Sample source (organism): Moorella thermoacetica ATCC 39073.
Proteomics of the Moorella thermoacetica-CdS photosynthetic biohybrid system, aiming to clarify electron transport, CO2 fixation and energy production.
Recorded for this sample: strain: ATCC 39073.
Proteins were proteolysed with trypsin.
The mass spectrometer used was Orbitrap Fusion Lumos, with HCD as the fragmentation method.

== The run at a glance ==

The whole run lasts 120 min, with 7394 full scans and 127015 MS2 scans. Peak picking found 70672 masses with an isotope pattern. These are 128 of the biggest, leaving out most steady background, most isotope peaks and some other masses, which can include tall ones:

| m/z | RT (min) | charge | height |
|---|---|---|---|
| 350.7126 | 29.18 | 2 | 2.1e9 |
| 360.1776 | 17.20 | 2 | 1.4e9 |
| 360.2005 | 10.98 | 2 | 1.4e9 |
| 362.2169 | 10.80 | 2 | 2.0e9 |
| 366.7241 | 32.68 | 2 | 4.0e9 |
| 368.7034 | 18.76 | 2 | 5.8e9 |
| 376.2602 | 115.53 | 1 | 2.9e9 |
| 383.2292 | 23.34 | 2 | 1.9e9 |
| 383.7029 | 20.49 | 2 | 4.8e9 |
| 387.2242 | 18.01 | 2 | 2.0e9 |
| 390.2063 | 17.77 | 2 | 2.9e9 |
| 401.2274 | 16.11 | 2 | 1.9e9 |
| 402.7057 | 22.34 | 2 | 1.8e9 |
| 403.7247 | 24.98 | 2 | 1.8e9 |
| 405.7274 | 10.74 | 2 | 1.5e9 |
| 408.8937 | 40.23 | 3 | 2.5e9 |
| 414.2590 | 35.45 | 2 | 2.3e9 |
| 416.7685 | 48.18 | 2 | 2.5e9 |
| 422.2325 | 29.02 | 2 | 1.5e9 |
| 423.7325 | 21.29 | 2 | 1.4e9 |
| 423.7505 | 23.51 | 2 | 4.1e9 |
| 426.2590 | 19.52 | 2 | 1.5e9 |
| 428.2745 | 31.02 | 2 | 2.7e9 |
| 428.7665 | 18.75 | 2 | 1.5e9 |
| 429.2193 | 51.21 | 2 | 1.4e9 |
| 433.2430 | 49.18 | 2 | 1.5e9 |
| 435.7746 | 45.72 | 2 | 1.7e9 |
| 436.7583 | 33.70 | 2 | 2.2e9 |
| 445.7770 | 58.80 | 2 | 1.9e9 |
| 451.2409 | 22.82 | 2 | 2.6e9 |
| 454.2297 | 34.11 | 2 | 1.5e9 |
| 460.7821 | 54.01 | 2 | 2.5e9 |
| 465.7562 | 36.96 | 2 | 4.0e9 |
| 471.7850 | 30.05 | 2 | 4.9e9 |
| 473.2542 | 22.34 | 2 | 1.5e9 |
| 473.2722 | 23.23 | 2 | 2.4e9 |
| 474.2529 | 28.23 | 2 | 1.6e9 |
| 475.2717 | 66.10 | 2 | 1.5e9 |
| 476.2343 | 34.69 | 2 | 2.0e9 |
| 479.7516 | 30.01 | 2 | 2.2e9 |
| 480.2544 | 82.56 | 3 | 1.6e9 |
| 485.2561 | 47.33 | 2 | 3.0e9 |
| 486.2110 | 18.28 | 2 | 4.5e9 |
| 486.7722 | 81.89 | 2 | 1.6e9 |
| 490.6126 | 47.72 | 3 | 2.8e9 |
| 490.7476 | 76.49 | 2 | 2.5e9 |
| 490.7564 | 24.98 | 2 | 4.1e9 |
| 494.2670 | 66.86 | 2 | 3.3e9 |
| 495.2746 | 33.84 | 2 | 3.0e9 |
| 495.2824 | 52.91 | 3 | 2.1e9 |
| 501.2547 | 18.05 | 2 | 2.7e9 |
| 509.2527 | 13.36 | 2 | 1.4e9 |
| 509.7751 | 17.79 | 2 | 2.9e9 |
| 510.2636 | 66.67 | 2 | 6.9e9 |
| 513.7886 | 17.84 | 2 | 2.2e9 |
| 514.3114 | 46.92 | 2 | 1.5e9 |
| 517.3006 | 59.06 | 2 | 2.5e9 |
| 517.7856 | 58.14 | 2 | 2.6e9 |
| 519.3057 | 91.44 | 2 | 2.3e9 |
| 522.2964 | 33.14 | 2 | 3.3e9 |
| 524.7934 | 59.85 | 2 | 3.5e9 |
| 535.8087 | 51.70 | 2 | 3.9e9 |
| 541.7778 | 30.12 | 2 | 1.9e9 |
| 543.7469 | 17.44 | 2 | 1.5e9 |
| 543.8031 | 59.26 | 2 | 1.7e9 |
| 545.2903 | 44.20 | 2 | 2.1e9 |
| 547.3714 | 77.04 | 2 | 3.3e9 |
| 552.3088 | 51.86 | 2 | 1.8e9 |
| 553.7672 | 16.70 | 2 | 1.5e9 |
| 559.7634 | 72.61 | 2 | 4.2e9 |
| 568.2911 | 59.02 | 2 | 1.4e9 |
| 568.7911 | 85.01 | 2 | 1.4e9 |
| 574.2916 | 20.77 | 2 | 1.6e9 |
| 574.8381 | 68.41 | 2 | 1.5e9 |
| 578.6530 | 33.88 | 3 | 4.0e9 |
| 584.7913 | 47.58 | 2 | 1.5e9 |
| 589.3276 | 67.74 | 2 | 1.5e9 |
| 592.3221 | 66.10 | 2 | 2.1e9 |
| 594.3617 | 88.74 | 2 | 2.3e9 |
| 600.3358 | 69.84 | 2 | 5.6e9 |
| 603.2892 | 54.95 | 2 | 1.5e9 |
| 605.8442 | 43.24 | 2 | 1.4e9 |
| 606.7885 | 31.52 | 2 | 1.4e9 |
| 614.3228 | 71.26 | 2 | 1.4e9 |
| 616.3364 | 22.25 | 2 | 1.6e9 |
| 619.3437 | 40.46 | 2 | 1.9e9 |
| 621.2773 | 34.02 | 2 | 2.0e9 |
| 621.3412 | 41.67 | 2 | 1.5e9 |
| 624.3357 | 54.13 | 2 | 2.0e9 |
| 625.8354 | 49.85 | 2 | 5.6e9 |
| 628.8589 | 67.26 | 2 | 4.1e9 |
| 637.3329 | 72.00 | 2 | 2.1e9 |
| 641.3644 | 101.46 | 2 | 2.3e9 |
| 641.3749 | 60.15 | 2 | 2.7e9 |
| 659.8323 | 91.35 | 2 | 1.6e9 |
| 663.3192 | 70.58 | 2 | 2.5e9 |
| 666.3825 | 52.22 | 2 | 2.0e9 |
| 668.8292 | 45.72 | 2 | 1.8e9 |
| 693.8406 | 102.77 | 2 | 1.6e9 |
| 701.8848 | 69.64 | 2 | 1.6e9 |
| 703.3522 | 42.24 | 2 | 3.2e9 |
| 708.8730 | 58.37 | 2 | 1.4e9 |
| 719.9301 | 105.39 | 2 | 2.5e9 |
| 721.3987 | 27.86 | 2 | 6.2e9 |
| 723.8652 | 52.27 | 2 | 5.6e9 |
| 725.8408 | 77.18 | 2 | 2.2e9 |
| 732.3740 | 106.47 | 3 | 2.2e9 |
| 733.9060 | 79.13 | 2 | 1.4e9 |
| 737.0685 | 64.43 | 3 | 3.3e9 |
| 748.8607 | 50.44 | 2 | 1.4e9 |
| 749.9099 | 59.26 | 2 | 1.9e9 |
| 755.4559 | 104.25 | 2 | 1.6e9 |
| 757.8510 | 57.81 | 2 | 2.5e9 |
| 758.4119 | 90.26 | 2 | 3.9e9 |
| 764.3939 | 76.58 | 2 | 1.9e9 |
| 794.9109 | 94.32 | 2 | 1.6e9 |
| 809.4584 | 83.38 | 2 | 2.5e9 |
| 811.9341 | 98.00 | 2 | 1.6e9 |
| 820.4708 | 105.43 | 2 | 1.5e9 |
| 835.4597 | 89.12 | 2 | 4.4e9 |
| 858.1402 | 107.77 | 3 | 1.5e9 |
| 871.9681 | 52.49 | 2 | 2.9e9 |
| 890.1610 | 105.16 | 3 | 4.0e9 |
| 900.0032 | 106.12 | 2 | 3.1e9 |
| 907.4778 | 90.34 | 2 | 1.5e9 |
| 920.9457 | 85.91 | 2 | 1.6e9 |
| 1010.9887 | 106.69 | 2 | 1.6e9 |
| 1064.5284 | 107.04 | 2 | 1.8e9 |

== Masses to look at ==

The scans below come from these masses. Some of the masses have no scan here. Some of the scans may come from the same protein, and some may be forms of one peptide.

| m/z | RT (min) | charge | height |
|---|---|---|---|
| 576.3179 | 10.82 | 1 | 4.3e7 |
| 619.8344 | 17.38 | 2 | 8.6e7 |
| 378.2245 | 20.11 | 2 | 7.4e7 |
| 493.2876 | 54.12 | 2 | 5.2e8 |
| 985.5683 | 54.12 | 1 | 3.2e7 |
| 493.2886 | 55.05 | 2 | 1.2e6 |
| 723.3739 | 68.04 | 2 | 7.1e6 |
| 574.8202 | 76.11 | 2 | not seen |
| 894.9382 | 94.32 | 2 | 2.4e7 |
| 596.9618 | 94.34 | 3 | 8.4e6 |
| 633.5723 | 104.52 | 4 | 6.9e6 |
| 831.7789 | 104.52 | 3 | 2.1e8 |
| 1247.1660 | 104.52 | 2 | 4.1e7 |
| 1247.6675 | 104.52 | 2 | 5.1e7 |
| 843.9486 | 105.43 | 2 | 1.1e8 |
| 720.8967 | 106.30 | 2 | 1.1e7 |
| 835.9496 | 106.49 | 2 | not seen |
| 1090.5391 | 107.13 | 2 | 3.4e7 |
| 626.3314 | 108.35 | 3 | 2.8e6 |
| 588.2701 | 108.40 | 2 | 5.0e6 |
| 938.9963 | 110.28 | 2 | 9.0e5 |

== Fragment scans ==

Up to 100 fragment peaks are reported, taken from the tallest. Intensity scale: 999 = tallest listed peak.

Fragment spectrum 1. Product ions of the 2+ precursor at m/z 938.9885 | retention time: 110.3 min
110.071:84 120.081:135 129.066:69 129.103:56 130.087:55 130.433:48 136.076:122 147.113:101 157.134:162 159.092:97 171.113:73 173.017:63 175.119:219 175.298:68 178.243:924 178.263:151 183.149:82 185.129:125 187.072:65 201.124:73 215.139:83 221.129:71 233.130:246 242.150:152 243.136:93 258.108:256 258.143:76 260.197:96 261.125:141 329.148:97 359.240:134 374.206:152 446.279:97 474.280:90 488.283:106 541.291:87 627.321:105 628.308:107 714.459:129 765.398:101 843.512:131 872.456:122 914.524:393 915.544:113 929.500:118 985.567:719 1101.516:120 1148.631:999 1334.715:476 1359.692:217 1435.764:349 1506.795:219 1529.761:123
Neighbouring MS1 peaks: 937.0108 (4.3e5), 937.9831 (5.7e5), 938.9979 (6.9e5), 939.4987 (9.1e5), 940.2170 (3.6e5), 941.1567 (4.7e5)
Matched peaks: 175.12 (y1 +R), 359.24 (y3 +AL), 488.28 (y4 +E), 914.52 (y8), 985.57 (y9 +A), 1148.63 (y10 +Y), 1334.72 (y11 +W), 1435.76 (y12 +T), 1506.80 (y13 +A), 185.13 (b2 +LA), 242.15 (b3 +G), 157.13 (a2), 129.07 (int(AG)), 187.07 (int(GE)), 215.14 (int(EI-CO)), 243.14 (int(EI)), 258.11 (int(AGE)), 329.15 (int(AGEA)), 136.08 (Y immonium), 159.09 (W immonium)
Peptide call: LAGEATWYAAEIIEALR (confidence 0.90)

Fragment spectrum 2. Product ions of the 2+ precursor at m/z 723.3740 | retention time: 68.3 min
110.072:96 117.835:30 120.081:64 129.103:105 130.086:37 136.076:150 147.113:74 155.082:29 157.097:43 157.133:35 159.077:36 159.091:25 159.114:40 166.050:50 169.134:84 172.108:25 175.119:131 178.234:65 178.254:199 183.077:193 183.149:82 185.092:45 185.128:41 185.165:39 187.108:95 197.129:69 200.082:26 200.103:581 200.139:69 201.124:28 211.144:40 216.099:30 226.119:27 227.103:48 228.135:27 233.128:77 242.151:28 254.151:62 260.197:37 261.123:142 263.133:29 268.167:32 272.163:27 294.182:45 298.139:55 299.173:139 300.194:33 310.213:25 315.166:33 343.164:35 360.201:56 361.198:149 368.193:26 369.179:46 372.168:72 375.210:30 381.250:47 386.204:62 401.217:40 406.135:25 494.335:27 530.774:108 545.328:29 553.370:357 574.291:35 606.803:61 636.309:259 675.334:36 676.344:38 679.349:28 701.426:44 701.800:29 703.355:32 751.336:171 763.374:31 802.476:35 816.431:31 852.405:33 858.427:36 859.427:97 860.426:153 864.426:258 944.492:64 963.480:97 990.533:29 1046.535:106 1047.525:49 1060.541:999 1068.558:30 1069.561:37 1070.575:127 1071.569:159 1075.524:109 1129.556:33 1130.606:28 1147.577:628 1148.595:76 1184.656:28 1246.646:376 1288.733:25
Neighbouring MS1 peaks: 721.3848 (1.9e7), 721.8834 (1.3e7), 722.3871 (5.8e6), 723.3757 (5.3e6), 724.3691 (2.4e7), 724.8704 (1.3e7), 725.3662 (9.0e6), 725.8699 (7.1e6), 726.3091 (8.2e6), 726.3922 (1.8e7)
Matched peaks: 175.12 (y1 +R), 360.20 (y3 +NA), 636.31 (y5 +FE), 751.34 (y6 +N[Deamidated]), 864.43 (y7 +L), 963.48 (y8 +V), 1060.54 (y9 +P), 530.77 (y9++), 1147.58 (y10 +S), 574.29 (y10++), 1246.65 (y11 +V), 200.10 (b2 +AQ), 299.17 (b3 +V), 386.20 (b4 +S), 1129.56 (y10-H2O), 679.35 (y12-NH3++), 183.08 (b2-NH3), 368.19 (b4-H2O), 369.18 (b4-NH3), 172.11 (a2), 157.10 (int(SP-CO)), 159.11 (int(VS-CO)), 169.13 (int(PV-CO)), 185.09 (int(SP)), 187.11 (int(VS)), 197.13 (int(PV)), 200.14 (int(QV-CO)), 228.14 (int(QV)), 310.21 (int(PVL)), 315.17 (int(QVS)), 120.08 (F immonium)
Peptide call: AQVSPVLN[Deamidated]FENAR (confidence 0.99)

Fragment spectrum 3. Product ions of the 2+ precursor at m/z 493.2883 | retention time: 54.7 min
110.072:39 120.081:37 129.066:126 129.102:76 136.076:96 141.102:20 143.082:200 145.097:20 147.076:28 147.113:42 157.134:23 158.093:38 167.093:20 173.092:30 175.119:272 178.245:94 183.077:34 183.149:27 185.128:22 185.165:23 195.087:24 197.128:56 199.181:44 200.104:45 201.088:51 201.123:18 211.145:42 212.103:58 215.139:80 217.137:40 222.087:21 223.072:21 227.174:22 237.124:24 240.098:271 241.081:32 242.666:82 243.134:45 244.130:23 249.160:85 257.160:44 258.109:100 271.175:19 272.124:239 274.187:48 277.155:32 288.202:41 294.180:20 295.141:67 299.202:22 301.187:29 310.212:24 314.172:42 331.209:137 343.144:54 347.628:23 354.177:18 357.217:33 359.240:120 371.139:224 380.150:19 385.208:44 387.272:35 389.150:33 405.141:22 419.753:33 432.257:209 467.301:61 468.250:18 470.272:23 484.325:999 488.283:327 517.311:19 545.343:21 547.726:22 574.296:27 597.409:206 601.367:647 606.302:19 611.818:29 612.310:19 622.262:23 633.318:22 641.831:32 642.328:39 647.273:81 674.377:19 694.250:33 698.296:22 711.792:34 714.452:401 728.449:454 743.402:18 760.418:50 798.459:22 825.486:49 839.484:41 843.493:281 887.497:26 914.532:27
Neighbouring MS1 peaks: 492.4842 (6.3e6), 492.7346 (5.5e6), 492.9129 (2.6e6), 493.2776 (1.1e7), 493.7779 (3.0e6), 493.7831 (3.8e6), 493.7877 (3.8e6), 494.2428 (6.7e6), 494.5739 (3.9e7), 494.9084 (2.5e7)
Relative to scan 1, the neutral mass is about 891.40 Da lighter. Shared peaks include that scan's y1, y3, y4 and y8.
Matched peaks: 175.12 (y1 +R), 288.20 (y2 +L), 359.24 (y3 +A), 488.28 (y4 +E), 601.37 (y5 +I), 301.19 (y5++), 714.45 (y6 +I), 843.49 (y7 +E), 914.53 (y8 +A), 143.08 (b2 +AA), 272.12 (b3 +E), 385.21 (b4 +I), 158.09 (y1-NH3), 271.18 (y2-NH3), 470.27 (y4-H2O), 825.49 (y7-H2O), 244.13 (a3), 314.17 (int(AEI))
Peptide call: AAEIIEALR (confidence 0.99)

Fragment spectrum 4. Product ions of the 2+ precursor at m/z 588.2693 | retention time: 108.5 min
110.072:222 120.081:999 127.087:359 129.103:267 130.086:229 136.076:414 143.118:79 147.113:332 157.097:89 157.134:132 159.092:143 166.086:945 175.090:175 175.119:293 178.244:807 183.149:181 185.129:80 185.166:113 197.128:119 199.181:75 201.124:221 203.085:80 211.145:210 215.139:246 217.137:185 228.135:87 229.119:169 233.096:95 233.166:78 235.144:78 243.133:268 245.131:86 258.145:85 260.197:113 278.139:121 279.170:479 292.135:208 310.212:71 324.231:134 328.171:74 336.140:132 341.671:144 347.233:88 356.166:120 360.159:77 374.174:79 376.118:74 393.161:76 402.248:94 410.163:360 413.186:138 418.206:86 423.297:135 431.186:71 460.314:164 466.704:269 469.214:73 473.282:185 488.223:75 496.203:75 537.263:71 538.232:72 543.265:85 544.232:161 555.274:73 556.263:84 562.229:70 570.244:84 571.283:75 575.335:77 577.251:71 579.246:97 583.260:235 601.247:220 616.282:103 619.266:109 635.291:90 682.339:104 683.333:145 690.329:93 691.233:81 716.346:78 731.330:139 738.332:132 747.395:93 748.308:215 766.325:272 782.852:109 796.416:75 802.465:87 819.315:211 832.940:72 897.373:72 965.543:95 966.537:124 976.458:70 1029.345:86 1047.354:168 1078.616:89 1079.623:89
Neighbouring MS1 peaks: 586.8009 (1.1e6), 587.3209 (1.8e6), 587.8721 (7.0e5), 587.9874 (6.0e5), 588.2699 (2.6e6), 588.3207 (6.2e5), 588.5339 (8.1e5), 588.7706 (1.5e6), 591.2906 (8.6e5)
Matched peaks: 166.09 (y1 +F), 279.17 (y2 +L), 243.13 (b2 +EL), 374.17 (b3 +M), 562.23 (b5 +GM), 619.27 (b6 +G), 766.33 (b7 +F), 897.37 (b8 +M), 356.17 (b3-H2O), 413.19 (b4-H2O), 544.23 (b5-H2O), 601.25 (b6-H2O), 748.31 (b7-H2O), 215.14 (a2), 738.33 (a7), 336.14 (int(MGF)), 393.16 (int(GMGF)), 120.08 (F immonium)
Peptide call: ELMGMGFMLF (confidence 0.99)

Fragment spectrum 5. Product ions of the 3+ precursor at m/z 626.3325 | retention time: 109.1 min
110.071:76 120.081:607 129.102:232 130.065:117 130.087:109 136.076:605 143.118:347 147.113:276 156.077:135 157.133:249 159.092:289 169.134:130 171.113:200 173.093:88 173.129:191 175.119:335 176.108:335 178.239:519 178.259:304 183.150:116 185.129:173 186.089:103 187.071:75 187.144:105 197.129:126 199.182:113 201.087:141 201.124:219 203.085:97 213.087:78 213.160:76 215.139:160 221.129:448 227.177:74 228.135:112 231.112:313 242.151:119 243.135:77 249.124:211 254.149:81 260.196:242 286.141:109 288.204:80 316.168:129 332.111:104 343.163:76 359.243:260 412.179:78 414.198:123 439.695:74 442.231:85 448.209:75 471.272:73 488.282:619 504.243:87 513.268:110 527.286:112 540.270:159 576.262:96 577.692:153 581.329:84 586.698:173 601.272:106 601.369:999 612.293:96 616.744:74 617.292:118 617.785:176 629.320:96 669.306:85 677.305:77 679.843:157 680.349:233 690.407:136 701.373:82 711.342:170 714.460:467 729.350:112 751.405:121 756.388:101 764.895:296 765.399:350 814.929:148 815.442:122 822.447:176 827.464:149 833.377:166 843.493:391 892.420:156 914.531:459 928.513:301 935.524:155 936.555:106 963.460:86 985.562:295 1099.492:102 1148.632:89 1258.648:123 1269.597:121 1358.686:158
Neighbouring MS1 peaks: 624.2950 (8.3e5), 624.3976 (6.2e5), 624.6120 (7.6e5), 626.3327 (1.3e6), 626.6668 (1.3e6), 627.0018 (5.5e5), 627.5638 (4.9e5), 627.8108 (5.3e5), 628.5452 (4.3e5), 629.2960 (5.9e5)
Same neutral mass as scan 1, at another charge. The peaks in common include that scan's b2, b3, y1, y3, y4, y8, y9 and y10.
Matched peaks: 175.12 (y1 +R), 288.20 (y2 +L), 359.24 (y3 +A), 488.28 (y4 +E), 601.37 (y5 +I), 714.46 (y6 +I), 843.49 (y7 +E), 914.53 (y8 +A), 985.56 (y9 +A), 1148.63 (y10 +Y), 185.13 (b2 +LA), 242.15 (b3 +G), 442.23 (b5 +EA), 729.35 (b7 +TW), 892.42 (b8 +Y), 963.46 (b9 +A), 711.34 (b7-H2O), 157.13 (a2), 136.08 (Y immonium), 159.09 (W immonium)
Peptide call: LAGEATWYAAEIIEALR (confidence 0.99)

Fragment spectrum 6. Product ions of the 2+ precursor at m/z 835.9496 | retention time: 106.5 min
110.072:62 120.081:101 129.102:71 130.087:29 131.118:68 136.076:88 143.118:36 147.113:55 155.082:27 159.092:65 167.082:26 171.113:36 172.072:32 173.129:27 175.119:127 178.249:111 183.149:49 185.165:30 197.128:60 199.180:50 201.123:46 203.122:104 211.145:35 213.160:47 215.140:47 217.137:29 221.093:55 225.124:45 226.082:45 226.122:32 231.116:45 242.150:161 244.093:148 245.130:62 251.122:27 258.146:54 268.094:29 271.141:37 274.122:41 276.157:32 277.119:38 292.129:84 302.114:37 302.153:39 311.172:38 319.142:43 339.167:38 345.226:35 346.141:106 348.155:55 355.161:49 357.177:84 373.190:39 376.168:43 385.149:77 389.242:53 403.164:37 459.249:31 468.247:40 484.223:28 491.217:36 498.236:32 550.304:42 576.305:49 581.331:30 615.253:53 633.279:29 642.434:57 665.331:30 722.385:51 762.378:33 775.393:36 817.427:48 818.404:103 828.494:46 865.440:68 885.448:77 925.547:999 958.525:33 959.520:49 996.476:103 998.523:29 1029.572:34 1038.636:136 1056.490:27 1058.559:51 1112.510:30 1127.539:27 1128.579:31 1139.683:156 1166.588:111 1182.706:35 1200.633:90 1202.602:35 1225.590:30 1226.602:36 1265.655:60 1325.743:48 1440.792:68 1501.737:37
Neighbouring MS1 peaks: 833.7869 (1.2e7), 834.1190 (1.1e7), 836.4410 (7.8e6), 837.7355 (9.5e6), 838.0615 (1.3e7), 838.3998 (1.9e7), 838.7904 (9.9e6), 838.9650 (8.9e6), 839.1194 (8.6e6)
Matched peaks: 175.12 (y1 +R), 345.23 (y3 +LG), 642.43 (y6 +AII), 828.49 (y8 +GE), 925.55 (y9 +P), 1038.64 (y10 +I), 1139.68 (y11 +T), 1325.74 (y12 +W), 1440.79 (y13 +D), 231.12 (b2 +MV), 346.14 (b3 +D), 633.28 (b5 +WT), 615.25 (b5-H2O), 203.12 (a2), 355.16 (int(PGEA)), 385.15 (int(DWT-H2O)), 403.16 (int(DWT)), 468.25 (int(PGEAI)), 581.33 (int(PGEAII)), 159.09 (W immonium)
Peptide call: MVDWTIPGEAIILGR (confidence 0.99)

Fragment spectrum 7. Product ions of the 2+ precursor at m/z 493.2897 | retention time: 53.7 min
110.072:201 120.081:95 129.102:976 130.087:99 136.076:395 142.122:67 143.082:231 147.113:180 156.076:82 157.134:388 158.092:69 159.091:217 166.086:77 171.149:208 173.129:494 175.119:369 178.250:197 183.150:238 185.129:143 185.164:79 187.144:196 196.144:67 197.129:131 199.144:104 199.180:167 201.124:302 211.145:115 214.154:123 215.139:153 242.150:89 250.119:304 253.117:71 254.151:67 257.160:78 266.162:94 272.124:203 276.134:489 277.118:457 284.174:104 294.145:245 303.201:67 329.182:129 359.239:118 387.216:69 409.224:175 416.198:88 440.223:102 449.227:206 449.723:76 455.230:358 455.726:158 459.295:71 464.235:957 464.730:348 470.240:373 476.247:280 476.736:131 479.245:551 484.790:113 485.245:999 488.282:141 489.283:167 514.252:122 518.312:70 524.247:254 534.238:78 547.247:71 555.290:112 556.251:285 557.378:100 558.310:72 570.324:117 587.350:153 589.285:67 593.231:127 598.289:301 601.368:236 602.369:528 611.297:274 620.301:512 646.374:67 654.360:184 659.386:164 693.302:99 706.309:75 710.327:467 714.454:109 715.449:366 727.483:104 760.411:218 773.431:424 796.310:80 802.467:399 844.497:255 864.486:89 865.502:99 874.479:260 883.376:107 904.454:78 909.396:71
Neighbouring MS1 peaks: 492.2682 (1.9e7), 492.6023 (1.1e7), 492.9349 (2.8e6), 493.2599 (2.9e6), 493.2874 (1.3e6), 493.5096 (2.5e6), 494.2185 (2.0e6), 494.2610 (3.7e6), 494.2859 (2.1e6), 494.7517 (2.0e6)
Same precursor as scan 3. Shared peaks include that scan's b2, b3, y1, y3, y4, y5 and y6.
Matched peaks: 175.12 (y1 +R), 359.24 (y3 +AL), 488.28 (y4 +E), 601.37 (y5 +I), 714.45 (y6 +I), 143.08 (b2 +AA), 272.12 (b3 +E), 158.09 (y1-NH3)
Peptide call: AAEIIEALR (confidence 0.85)

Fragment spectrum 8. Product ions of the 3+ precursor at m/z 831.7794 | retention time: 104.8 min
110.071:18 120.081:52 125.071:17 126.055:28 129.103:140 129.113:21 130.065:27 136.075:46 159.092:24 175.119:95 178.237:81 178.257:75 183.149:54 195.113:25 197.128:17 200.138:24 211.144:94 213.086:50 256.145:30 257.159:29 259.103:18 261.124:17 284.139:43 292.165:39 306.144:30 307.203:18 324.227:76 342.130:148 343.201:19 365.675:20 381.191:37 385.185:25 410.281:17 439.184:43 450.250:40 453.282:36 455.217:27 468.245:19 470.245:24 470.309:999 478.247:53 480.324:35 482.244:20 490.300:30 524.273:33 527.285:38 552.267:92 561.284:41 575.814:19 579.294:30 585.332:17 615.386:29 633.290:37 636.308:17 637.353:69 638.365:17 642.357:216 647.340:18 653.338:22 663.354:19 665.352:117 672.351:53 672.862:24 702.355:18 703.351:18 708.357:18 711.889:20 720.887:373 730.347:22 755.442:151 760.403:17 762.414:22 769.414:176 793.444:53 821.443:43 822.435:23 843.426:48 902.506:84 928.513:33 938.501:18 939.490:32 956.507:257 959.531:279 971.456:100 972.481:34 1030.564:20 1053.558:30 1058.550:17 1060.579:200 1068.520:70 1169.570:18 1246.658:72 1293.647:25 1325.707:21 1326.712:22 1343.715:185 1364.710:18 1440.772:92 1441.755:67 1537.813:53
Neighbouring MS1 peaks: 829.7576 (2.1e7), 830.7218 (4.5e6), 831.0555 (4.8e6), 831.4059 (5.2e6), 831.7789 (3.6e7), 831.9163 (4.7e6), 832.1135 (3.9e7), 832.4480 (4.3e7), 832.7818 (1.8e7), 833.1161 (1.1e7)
Matched peaks: 175.12 (y1 +R), 470.31 (y4 +PVV), 585.33 (y5 +D), 642.36 (y6 +G), 755.44 (y7 +I), 902.51 (y8 +F), 959.53 (y9 +G), 1060.58 (y10 +T), 1246.66 (y11 +W), 1343.72 (y12 +P), 672.35 (y12++), 1440.77 (y13 +P), 720.89 (y13++), 1537.81 (y14 +P), 769.41 (y14++), 292.17 (b2 +YK), 195.11 (b3++ +P), 633.29 (b5 +DE), 730.35 (b6 +P), 365.68 (b6++), 843.43 (b7 +L), 956.51 (b8 +L), 1053.56 (b9 +P), 527.29 (b9++), 575.81 (b10++ +P), 257.16 (y2-NH3), 453.28 (y4-NH3), 1325.71 (y12-H2O), 663.35 (y12-H2O++), 711.89 (y13-H2O++), 760.40 (y14-H2O++), 938.50 (b8-H2O), 939.49 (b8-NH3), 470.25 (b8-NH3++), 928.51 (a8), 183.15 (int(PL-CO)), 197.13 (int(PV)), 211.14 (int(PL)), 213.09 (int(PD)), 256.15 (int(PW-CO)), 284.14 (int(PW)), 306.14 (int(TGF)), 324.23 (int(PLL)), 342.13 (int(PDE)), 381.19 (int(PPW)), 385.19 (int(PWT)), 439.18 (int(PDEP)), 455.22 (int(DEPL)), 478.25 (int(PPPW)), 552.27 (int(PDEPL)), 579.29 (int(PPPWT)), 615.39 (int(PLLPPP)), 665.35 (int(PDEPLL)), 120.08 (F immonium), 129.11 (R immonium), 136.08 (Y immonium), 159.09 (W immonium), 1326.71 (y12-H2O iso1)
Peptide call: YKPDEPLLPPPWTGFIGDPVVR (confidence 0.99)

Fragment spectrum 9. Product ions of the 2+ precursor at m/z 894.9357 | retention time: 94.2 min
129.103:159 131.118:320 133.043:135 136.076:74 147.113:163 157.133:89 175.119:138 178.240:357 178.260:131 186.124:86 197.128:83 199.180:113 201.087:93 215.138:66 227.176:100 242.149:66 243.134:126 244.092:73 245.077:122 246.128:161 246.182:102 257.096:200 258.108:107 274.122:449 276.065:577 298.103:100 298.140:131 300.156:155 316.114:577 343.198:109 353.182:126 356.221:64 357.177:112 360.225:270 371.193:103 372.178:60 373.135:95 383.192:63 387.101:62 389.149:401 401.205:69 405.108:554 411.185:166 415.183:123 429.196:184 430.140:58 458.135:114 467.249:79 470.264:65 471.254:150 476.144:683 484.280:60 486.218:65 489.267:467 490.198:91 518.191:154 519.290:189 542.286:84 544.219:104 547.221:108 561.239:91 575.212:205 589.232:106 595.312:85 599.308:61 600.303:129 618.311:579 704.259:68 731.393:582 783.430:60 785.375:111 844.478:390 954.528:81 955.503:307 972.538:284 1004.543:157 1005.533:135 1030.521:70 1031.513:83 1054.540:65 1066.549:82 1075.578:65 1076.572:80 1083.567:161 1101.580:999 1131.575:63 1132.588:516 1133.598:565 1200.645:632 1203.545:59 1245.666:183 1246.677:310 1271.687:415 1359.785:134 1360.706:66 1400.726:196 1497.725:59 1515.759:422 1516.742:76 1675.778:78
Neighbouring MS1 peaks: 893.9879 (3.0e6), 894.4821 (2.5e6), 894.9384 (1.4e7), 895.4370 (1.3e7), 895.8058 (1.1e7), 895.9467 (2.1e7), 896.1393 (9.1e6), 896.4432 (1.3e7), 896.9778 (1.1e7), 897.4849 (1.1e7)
Matched peaks: 147.11 (y1 +K), 246.18 (y2 +V), 360.23 (y3 +N), 489.27 (y4 +E), 618.31 (y5 +E), 731.39 (y6 +L), 844.48 (y7 +L), 972.54 (y8 +Q), 1101.58 (y9 +E), 1200.65 (y10 +V), 1271.69 (y11 +A), 1400.73 (y12 +E), 1515.76 (y13 +D), 1675.78 (y14 +C[Carbamidomethyl]), 274.12 (b2 +IC[Carbamidomethyl]), 389.15 (b3 +D), 518.19 (b4 +E), 589.23 (b5 +A), 129.10 (y1-H2O), 343.20 (y3-NH3), 471.25 (y4-H2O), 600.30 (y5-H2O), 954.53 (y8-H2O), 955.50 (y8-NH3), 1083.57 (y9-H2O), 542.29 (y9-H2O++), 246.13 (a2), 490.20 (a4), 199.18 (int(LL-CO)), 201.09 (int(EA)), 215.14 (int(LE-CO)), 227.18 (int(LL)), 242.15 (int(QL)), 243.13 (int(LE)), 244.09 (int(EN)), 245.08 (int(DE)), 258.11 (int(EQ)), 276.07 (int(C[Carbamidomethyl]D)), 298.10 (int(DEA-H2O)), 300.16 (int(EAV)), 316.11 (int(DEA)), 353.18 (int(EQL-H2O)), 356.22 (int(LLE)), 357.18 (int(VEQ)), 371.19 (int(EQL)), 372.18 (int(LEE)), 373.14 (int(EEN)), 405.11 (int(C[Carbamidomethyl]DE)), 415.18 (int(DEAV)), 429.20 (int(EAVE)), 470.26 (int(VEQL)), 476.14 (int(C[Carbamidomethyl]DEA)), 484.28 (int(EQLL)), 486.22 (int(LEEN)), 133.04 (C(cam) immonium)
Peptide call: IC[Carbamidomethyl]DEAVEQLLEENVK (confidence 0.99)

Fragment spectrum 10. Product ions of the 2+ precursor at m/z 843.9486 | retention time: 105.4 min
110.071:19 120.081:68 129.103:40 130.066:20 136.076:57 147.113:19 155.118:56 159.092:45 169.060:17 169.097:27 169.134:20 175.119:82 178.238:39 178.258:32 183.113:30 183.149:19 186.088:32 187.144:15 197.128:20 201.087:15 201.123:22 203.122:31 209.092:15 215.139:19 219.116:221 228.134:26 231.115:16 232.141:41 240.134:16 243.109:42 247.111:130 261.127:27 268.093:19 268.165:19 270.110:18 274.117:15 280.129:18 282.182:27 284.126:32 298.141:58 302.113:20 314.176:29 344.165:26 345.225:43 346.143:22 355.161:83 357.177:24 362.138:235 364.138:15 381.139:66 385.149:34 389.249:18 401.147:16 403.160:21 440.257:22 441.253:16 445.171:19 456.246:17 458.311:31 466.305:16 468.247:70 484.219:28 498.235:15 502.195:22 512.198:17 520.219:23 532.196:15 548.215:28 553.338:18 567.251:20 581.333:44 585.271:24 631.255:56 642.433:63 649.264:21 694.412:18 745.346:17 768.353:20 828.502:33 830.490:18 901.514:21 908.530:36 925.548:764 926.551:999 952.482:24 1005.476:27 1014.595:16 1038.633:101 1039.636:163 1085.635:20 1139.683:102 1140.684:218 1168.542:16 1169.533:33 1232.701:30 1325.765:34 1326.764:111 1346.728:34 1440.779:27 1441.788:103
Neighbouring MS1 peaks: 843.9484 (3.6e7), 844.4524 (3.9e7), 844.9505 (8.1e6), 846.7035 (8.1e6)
Relative to scan 6, this peptide measures about 16.00 Da heavier. Shared peaks include that scan's y3, y6, y8, y9, y10, y11, y12 and y13. Moved by the same mass: that scan's b2 to 247.11, b3 to 362.14, b5 to 649.26.
Matched peaks: 175.12 (y1 +R), 232.14 (y2 +G), 345.23 (y3 +L), 458.31 (y4 +I), 642.43 (y6 +AI), 828.50 (y8 +GE), 925.55 (y9 +P), 1038.63 (y10 +I), 1139.68 (y11 +T), 1325.77 (y12 +W), 1440.78 (y13 +D), 247.11 (b2 +M[Oxidation]V), 362.14 (b3 +D), 548.22 (b4 +W), 649.26 (b5 +T), 908.53 (y9-NH3), 183.11 (b2-CH4SO), 298.14 (b3-CH4SO), 484.22 (b4-CH4SO), 585.27 (b5-CH4SO), 631.26 (b5-H2O), 219.12 (a2), 520.22 (a4), 268.17 (int(IPG)), 284.13 (int(PGE)), 355.16 (int(PGEA)), 385.15 (int(DWT-H2O)), 403.16 (int(DWT)), 468.25 (int(PGEAI)), 581.33 (int(PGEAII)), 159.09 (W immonium)
Peptide call: M[Oxidation]VDWTIPGEAIILGR (confidence 0.99)
Probable second peptide in the scan: LNEVFAIADNITVLR (2+, m/z 844.48): 228.13 (b2), 357.18 (b3), 456.25 (b4), 901.51 (y8), 1014.60 (y9), 1085.64 (y10), 1232.70 (y11)

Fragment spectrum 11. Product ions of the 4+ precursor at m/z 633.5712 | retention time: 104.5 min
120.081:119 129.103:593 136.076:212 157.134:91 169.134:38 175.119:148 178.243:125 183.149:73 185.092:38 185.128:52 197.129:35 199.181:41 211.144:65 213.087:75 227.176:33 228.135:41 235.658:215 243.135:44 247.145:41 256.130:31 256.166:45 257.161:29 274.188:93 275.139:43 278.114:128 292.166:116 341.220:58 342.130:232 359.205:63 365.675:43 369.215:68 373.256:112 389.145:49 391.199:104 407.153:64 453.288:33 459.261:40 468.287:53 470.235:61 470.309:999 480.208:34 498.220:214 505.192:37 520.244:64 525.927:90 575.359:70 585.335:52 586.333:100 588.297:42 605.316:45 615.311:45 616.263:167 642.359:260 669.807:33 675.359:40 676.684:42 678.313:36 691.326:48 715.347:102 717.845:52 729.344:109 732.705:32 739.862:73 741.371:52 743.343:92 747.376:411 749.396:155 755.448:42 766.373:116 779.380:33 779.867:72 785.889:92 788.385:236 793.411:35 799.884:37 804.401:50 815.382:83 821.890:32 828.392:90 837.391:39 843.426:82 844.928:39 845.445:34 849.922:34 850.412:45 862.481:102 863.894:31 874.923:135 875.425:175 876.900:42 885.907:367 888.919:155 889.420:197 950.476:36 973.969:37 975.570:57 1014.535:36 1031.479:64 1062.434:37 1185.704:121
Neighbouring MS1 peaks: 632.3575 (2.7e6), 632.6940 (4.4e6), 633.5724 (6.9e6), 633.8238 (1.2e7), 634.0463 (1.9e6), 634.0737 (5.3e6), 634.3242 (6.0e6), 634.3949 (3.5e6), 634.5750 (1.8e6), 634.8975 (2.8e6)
Matched peaks: no ion series assigned
Peptide call: none found

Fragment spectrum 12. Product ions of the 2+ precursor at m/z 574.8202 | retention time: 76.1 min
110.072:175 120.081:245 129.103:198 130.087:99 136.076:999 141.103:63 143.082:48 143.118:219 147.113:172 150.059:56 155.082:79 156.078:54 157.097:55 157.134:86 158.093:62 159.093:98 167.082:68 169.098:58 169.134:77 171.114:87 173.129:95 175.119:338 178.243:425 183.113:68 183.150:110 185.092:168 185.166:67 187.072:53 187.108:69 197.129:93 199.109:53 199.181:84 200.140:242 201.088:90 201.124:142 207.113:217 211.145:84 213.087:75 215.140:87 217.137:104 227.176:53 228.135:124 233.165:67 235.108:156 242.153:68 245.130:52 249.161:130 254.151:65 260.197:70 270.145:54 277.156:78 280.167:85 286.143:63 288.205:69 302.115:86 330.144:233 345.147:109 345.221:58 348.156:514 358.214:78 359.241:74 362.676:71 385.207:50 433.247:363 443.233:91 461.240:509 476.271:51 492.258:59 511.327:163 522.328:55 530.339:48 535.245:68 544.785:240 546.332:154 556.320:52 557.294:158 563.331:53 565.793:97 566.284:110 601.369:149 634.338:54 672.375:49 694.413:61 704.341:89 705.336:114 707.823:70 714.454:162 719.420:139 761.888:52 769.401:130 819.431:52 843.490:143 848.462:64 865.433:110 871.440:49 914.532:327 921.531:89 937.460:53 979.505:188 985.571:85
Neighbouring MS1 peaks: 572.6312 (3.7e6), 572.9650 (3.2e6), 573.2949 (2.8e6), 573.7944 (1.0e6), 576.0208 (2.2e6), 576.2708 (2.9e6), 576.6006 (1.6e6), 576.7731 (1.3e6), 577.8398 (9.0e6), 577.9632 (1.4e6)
Against scan 7, this peptide measures about 163.06 Da heavier. Recurring here: scan 7's y1, y3, y5 and y6.
Matched peaks: 175.12 (y1 +R), 288.21 (y2 +L), 359.24 (y3 +A), 601.37 (y5 +IE), 714.45 (y6 +I), 843.49 (y7 +E), 914.53 (y8 +A), 985.57 (y9 +A), 235.11 (b2 +YA), 158.09 (y1-NH3), 207.11 (a2), 385.21 (int(AAEI)), 136.08 (Y immonium)
Peptide call: YAAEIIEALR (confidence 0.99)

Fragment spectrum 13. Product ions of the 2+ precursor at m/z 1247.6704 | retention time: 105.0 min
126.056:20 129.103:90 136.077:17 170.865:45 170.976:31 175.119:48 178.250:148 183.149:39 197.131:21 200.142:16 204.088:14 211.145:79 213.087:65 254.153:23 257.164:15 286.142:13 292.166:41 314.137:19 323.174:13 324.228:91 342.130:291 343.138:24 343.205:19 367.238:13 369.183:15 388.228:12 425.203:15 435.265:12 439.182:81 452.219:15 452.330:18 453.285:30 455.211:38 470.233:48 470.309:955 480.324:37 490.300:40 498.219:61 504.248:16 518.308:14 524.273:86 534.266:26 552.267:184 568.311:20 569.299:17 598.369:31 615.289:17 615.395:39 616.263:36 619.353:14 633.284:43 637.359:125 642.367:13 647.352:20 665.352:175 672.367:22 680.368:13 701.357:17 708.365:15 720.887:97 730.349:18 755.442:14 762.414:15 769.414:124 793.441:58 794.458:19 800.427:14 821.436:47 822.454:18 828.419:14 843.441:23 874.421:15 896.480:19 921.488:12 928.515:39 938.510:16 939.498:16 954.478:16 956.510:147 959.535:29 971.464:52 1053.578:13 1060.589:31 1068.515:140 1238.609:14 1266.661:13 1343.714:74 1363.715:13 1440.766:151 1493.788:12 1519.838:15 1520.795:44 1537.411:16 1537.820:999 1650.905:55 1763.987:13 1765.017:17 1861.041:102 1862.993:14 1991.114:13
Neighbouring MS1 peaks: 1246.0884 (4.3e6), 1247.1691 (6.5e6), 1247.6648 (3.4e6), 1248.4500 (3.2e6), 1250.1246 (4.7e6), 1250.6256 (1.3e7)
Matched peaks: 175.12 (y1 +R), 470.31 (y4 +PVV), 755.44 (y7 +IGD), 959.54 (y9 +GF), 1060.59 (y10 +T), 1343.71 (y12 +PW), 672.37 (y12++), 1440.77 (y13 +P), 720.89 (y13++), 1537.82 (y14 +P), 769.41 (y14++), 1650.91 (y15 +L), 1763.99 (y16 +L), 1861.04 (y17 +P), 292.17 (b2 +YK), 504.25 (b4 +PD), 633.28 (b5 +E), 730.35 (b6 +P), 956.51 (b8 +LL), 257.16 (y2-NH3), 453.29 (y4-NH3), 568.31 (y5-NH3), 1520.80 (y14-NH3), 616.26 (b5-NH3), 928.52 (a8), 183.15 (int(PL-CO)), 197.13 (int(PV)), 211.15 (int(PL)), 213.09 (int(PD)), 286.14 (int(IGD)), 324.23 (int(PLL)), 342.13 (int(PDE)), 439.18 (int(PDEP)), 552.27 (int(PDEPL)), 665.35 (int(PDEPLL)), 136.08 (Y immonium)
Peptide call: YKPDEPLLPPPWTGFIGDPVVR at M+1 (confidence 0.99)

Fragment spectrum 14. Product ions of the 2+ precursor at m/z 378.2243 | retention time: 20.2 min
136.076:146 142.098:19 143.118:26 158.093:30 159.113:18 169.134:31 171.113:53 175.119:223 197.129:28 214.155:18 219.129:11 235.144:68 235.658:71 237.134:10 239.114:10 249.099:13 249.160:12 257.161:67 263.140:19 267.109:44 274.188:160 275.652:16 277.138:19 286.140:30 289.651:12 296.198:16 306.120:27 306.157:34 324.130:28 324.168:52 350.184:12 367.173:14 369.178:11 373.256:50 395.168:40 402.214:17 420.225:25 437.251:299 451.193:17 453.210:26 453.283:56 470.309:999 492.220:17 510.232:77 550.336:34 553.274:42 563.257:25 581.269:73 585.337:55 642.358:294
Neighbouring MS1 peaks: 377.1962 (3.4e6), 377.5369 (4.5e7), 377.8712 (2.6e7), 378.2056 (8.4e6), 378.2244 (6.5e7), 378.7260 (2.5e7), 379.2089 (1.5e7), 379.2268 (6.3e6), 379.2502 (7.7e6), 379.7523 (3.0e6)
Against scan 8, the neutral mass is about 1737.88 Da lighter. Shared peaks include that scan's y1, y4, y5 and y6.
Matched peaks: 175.12 (y1 +R), 274.19 (y2 +V), 373.26 (y3 +V), 470.31 (y4 +P), 235.66 (y4++), 585.34 (y5 +D), 642.36 (y6 +G), 171.11 (b2 +IG), 286.14 (b3 +D), 158.09 (y1-NH3), 257.16 (y2-NH3), 453.28 (y4-NH3), 143.12 (a2), 169.13 (int(PV-CO)), 197.13 (int(PV)), 296.20 (int(PVV)), 369.18 (int(GDPV))
Peptide call: IGDPVVR (confidence 0.99)

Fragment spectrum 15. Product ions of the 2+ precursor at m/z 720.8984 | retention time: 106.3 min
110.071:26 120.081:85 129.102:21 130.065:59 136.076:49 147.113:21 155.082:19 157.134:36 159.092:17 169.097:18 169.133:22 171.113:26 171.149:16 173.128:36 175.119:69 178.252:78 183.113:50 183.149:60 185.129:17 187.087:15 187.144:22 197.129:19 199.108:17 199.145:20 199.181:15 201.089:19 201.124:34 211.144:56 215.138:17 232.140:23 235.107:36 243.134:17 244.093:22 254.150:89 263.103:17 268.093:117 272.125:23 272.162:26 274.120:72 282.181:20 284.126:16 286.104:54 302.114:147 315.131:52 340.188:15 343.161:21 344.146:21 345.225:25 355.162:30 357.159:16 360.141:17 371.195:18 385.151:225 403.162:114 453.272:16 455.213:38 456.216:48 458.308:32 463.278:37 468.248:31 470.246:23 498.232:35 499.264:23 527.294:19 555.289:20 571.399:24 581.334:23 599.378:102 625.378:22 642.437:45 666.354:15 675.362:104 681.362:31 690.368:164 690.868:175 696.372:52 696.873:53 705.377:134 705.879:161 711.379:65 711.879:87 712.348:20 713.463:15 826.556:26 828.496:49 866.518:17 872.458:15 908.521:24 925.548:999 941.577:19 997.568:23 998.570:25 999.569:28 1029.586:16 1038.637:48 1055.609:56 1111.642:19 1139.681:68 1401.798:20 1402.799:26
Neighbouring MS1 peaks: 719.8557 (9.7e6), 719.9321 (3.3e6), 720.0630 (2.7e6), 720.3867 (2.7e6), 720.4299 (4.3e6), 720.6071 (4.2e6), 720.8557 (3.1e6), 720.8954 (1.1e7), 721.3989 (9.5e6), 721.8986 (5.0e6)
Against scan 6, the neutral mass is about 230.10 Da lighter. Recurring here: scan 6's y1, y3, y6, y8, y9, y10 and y11.
Matched peaks: 175.12 (y1 +R), 232.14 (y2 +G), 345.23 (y3 +L), 458.31 (y4 +I), 571.40 (y5 +I), 642.44 (y6 +A), 828.50 (y8 +GE), 925.55 (y9 +P), 463.28 (y9++), 1038.64 (y10 +I), 1139.68 (y11 +T), 302.11 (b2 +DW), 403.16 (b3 +T), 908.52 (y9-NH3), 385.15 (b3-H2O), 498.23 (b4-H2O), 274.12 (a2), 155.08 (int(PG)), 157.13 (int(AI-CO)), 171.11 (int(LG)), 183.15 (int(IP-CO)), 185.13 (int(AI)), 187.14 (int(TI-CO)), 197.13 (int(TI-H2O)), 201.09 (int(EA)), 211.14 (int(IP)), 215.14 (int(TI)), 284.13 (int(PGE)), 355.16 (int(PGEA)), 371.20 (int(GEAI)), 468.25 (int(PGEAI)), 581.33 (int(PGEAII)), 159.09 (W immonium)
Peptide call: DWTIPGEAIILGR (confidence 0.99)

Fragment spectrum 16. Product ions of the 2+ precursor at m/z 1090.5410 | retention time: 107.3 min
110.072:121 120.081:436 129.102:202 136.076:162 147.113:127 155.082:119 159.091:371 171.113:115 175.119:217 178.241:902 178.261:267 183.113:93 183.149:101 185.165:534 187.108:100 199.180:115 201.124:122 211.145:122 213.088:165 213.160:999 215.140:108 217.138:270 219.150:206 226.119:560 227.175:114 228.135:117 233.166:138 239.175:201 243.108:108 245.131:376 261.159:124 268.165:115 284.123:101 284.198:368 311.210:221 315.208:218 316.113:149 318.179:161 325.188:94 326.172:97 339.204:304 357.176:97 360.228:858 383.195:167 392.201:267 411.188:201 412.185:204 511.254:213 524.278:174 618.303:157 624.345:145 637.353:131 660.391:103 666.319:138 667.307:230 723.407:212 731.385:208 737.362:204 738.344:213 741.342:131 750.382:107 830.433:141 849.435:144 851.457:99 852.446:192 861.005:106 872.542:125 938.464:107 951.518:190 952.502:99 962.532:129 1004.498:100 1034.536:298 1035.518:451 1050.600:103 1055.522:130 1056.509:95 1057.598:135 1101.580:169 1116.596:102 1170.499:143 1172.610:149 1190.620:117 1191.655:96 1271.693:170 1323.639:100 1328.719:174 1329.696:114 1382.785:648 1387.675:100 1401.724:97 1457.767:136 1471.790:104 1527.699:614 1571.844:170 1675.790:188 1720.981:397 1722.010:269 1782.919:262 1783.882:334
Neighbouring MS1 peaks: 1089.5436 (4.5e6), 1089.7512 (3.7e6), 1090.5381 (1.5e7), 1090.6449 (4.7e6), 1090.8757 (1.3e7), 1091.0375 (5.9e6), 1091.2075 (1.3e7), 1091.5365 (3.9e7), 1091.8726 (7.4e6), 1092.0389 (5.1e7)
Compared with scan 9, this peptide measures about 391.21 Da heavier. Recurring here: scan 9's y1, y3, y5, y6, y9, y11 and y14.
Matched peaks: 147.11 (y1 +K), 360.23 (y3 +NV), 618.30 (y5 +EE), 731.39 (y6 +L), 1101.58 (y9 +EQL), 1271.69 (y11 +AV), 1675.79 (y14 +C[Carbamidomethyl]DE), 245.13 (b2 +ML), 392.20 (b3 +F), 129.10 (y1-H2O), 217.14 (a2), 120.08 (F immonium)
Peptide call: MLFIC[Carbamidomethyl]DEAVEQLLEENVK (confidence 0.80)

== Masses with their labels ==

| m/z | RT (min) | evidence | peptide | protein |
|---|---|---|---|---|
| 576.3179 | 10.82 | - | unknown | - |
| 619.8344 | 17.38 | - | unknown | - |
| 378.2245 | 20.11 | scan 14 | IGDPVVR | Carbon monoxide dehydrogenase/acetyl-CoA synthase subunit alpha (P27988) |
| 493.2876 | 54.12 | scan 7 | AAEIIEALR | Carbon monoxide dehydrogenase/acetyl-CoA synthase subunit alpha (P27988) |
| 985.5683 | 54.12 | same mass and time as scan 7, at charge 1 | AAEIIEALR | Carbon monoxide dehydrogenase/acetyl-CoA synthase subunit alpha (P27988) |
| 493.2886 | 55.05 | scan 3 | AAEIIEALR | Carbon monoxide dehydrogenase/acetyl-CoA synthase subunit alpha (P27988) |
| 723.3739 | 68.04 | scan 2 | AQVSPVLN[Deamidated]FENAR | Carbon monoxide dehydrogenase/acetyl-CoA synthase subunit alpha (P27988) |
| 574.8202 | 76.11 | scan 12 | YAAEIIEALR | Carbon monoxide dehydrogenase/acetyl-CoA synthase subunit alpha (P27988) |
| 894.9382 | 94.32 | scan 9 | IC[Carbamidomethyl]DEAVEQLLEENVK | Carbon monoxide dehydrogenase/acetyl-CoA synthase subunit alpha (P27988) |
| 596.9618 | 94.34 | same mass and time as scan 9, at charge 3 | IC[Carbamidomethyl]DEAVEQLLEENVK | Carbon monoxide dehydrogenase/acetyl-CoA synthase subunit alpha (P27988) |
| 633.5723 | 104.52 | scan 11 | unknown | - |
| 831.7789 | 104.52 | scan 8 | YKPDEPLLPPPWTGFIGDPVVR | Carbon monoxide dehydrogenase/acetyl-CoA synthase subunit alpha (P27988) |
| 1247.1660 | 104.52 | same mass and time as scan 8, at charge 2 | YKPDEPLLPPPWTGFIGDPVVR | Carbon monoxide dehydrogenase/acetyl-CoA synthase subunit alpha (P27988) |
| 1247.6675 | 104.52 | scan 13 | YKPDEPLLPPPWTGFIGDPVVR at M+1 | Carbon monoxide dehydrogenase/acetyl-CoA synthase subunit alpha (P27988) |
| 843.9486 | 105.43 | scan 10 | M[Oxidation]VDWTIPGEAIILGR | Carbon monoxide dehydrogenase/acetyl-CoA synthase subunit alpha (P27988) |
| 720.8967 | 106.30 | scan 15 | DWTIPGEAIILGR | Carbon monoxide dehydrogenase/acetyl-CoA synthase subunit alpha (P27988) |
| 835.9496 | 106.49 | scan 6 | MVDWTIPGEAIILGR | Carbon monoxide dehydrogenase/acetyl-CoA synthase subunit alpha (P27988) |
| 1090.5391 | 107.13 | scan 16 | MLFIC[Carbamidomethyl]DEAVEQLLEENVK (uncertain) | Carbon monoxide dehydrogenase/acetyl-CoA synthase subunit alpha (P27988), if the peptide is right |
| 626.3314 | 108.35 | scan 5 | LAGEATWYAAEIIEALR | Carbon monoxide dehydrogenase/acetyl-CoA synthase subunit alpha (P27988) |
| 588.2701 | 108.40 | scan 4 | ELMGMGFMLF | Carbon monoxide dehydrogenase/acetyl-CoA synthase subunit alpha (P27988) |
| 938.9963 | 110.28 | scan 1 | LAGEATWYAAEIIEALR | Carbon monoxide dehydrogenase/acetyl-CoA synthase subunit alpha (P27988) |

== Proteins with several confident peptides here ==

- Scans 1, 2, 3, 4, 5, 6, 7, 8, 9, 10, 12, 13, 14 and 15: 10 peptides of Carbon monoxide dehydrogenase/acetyl-CoA synthase subunit alpha (P27988). These scans cover residues 88-117, 121-142, 148-162 and 175-199 of its 729 residues. Scan 16 may belong here too.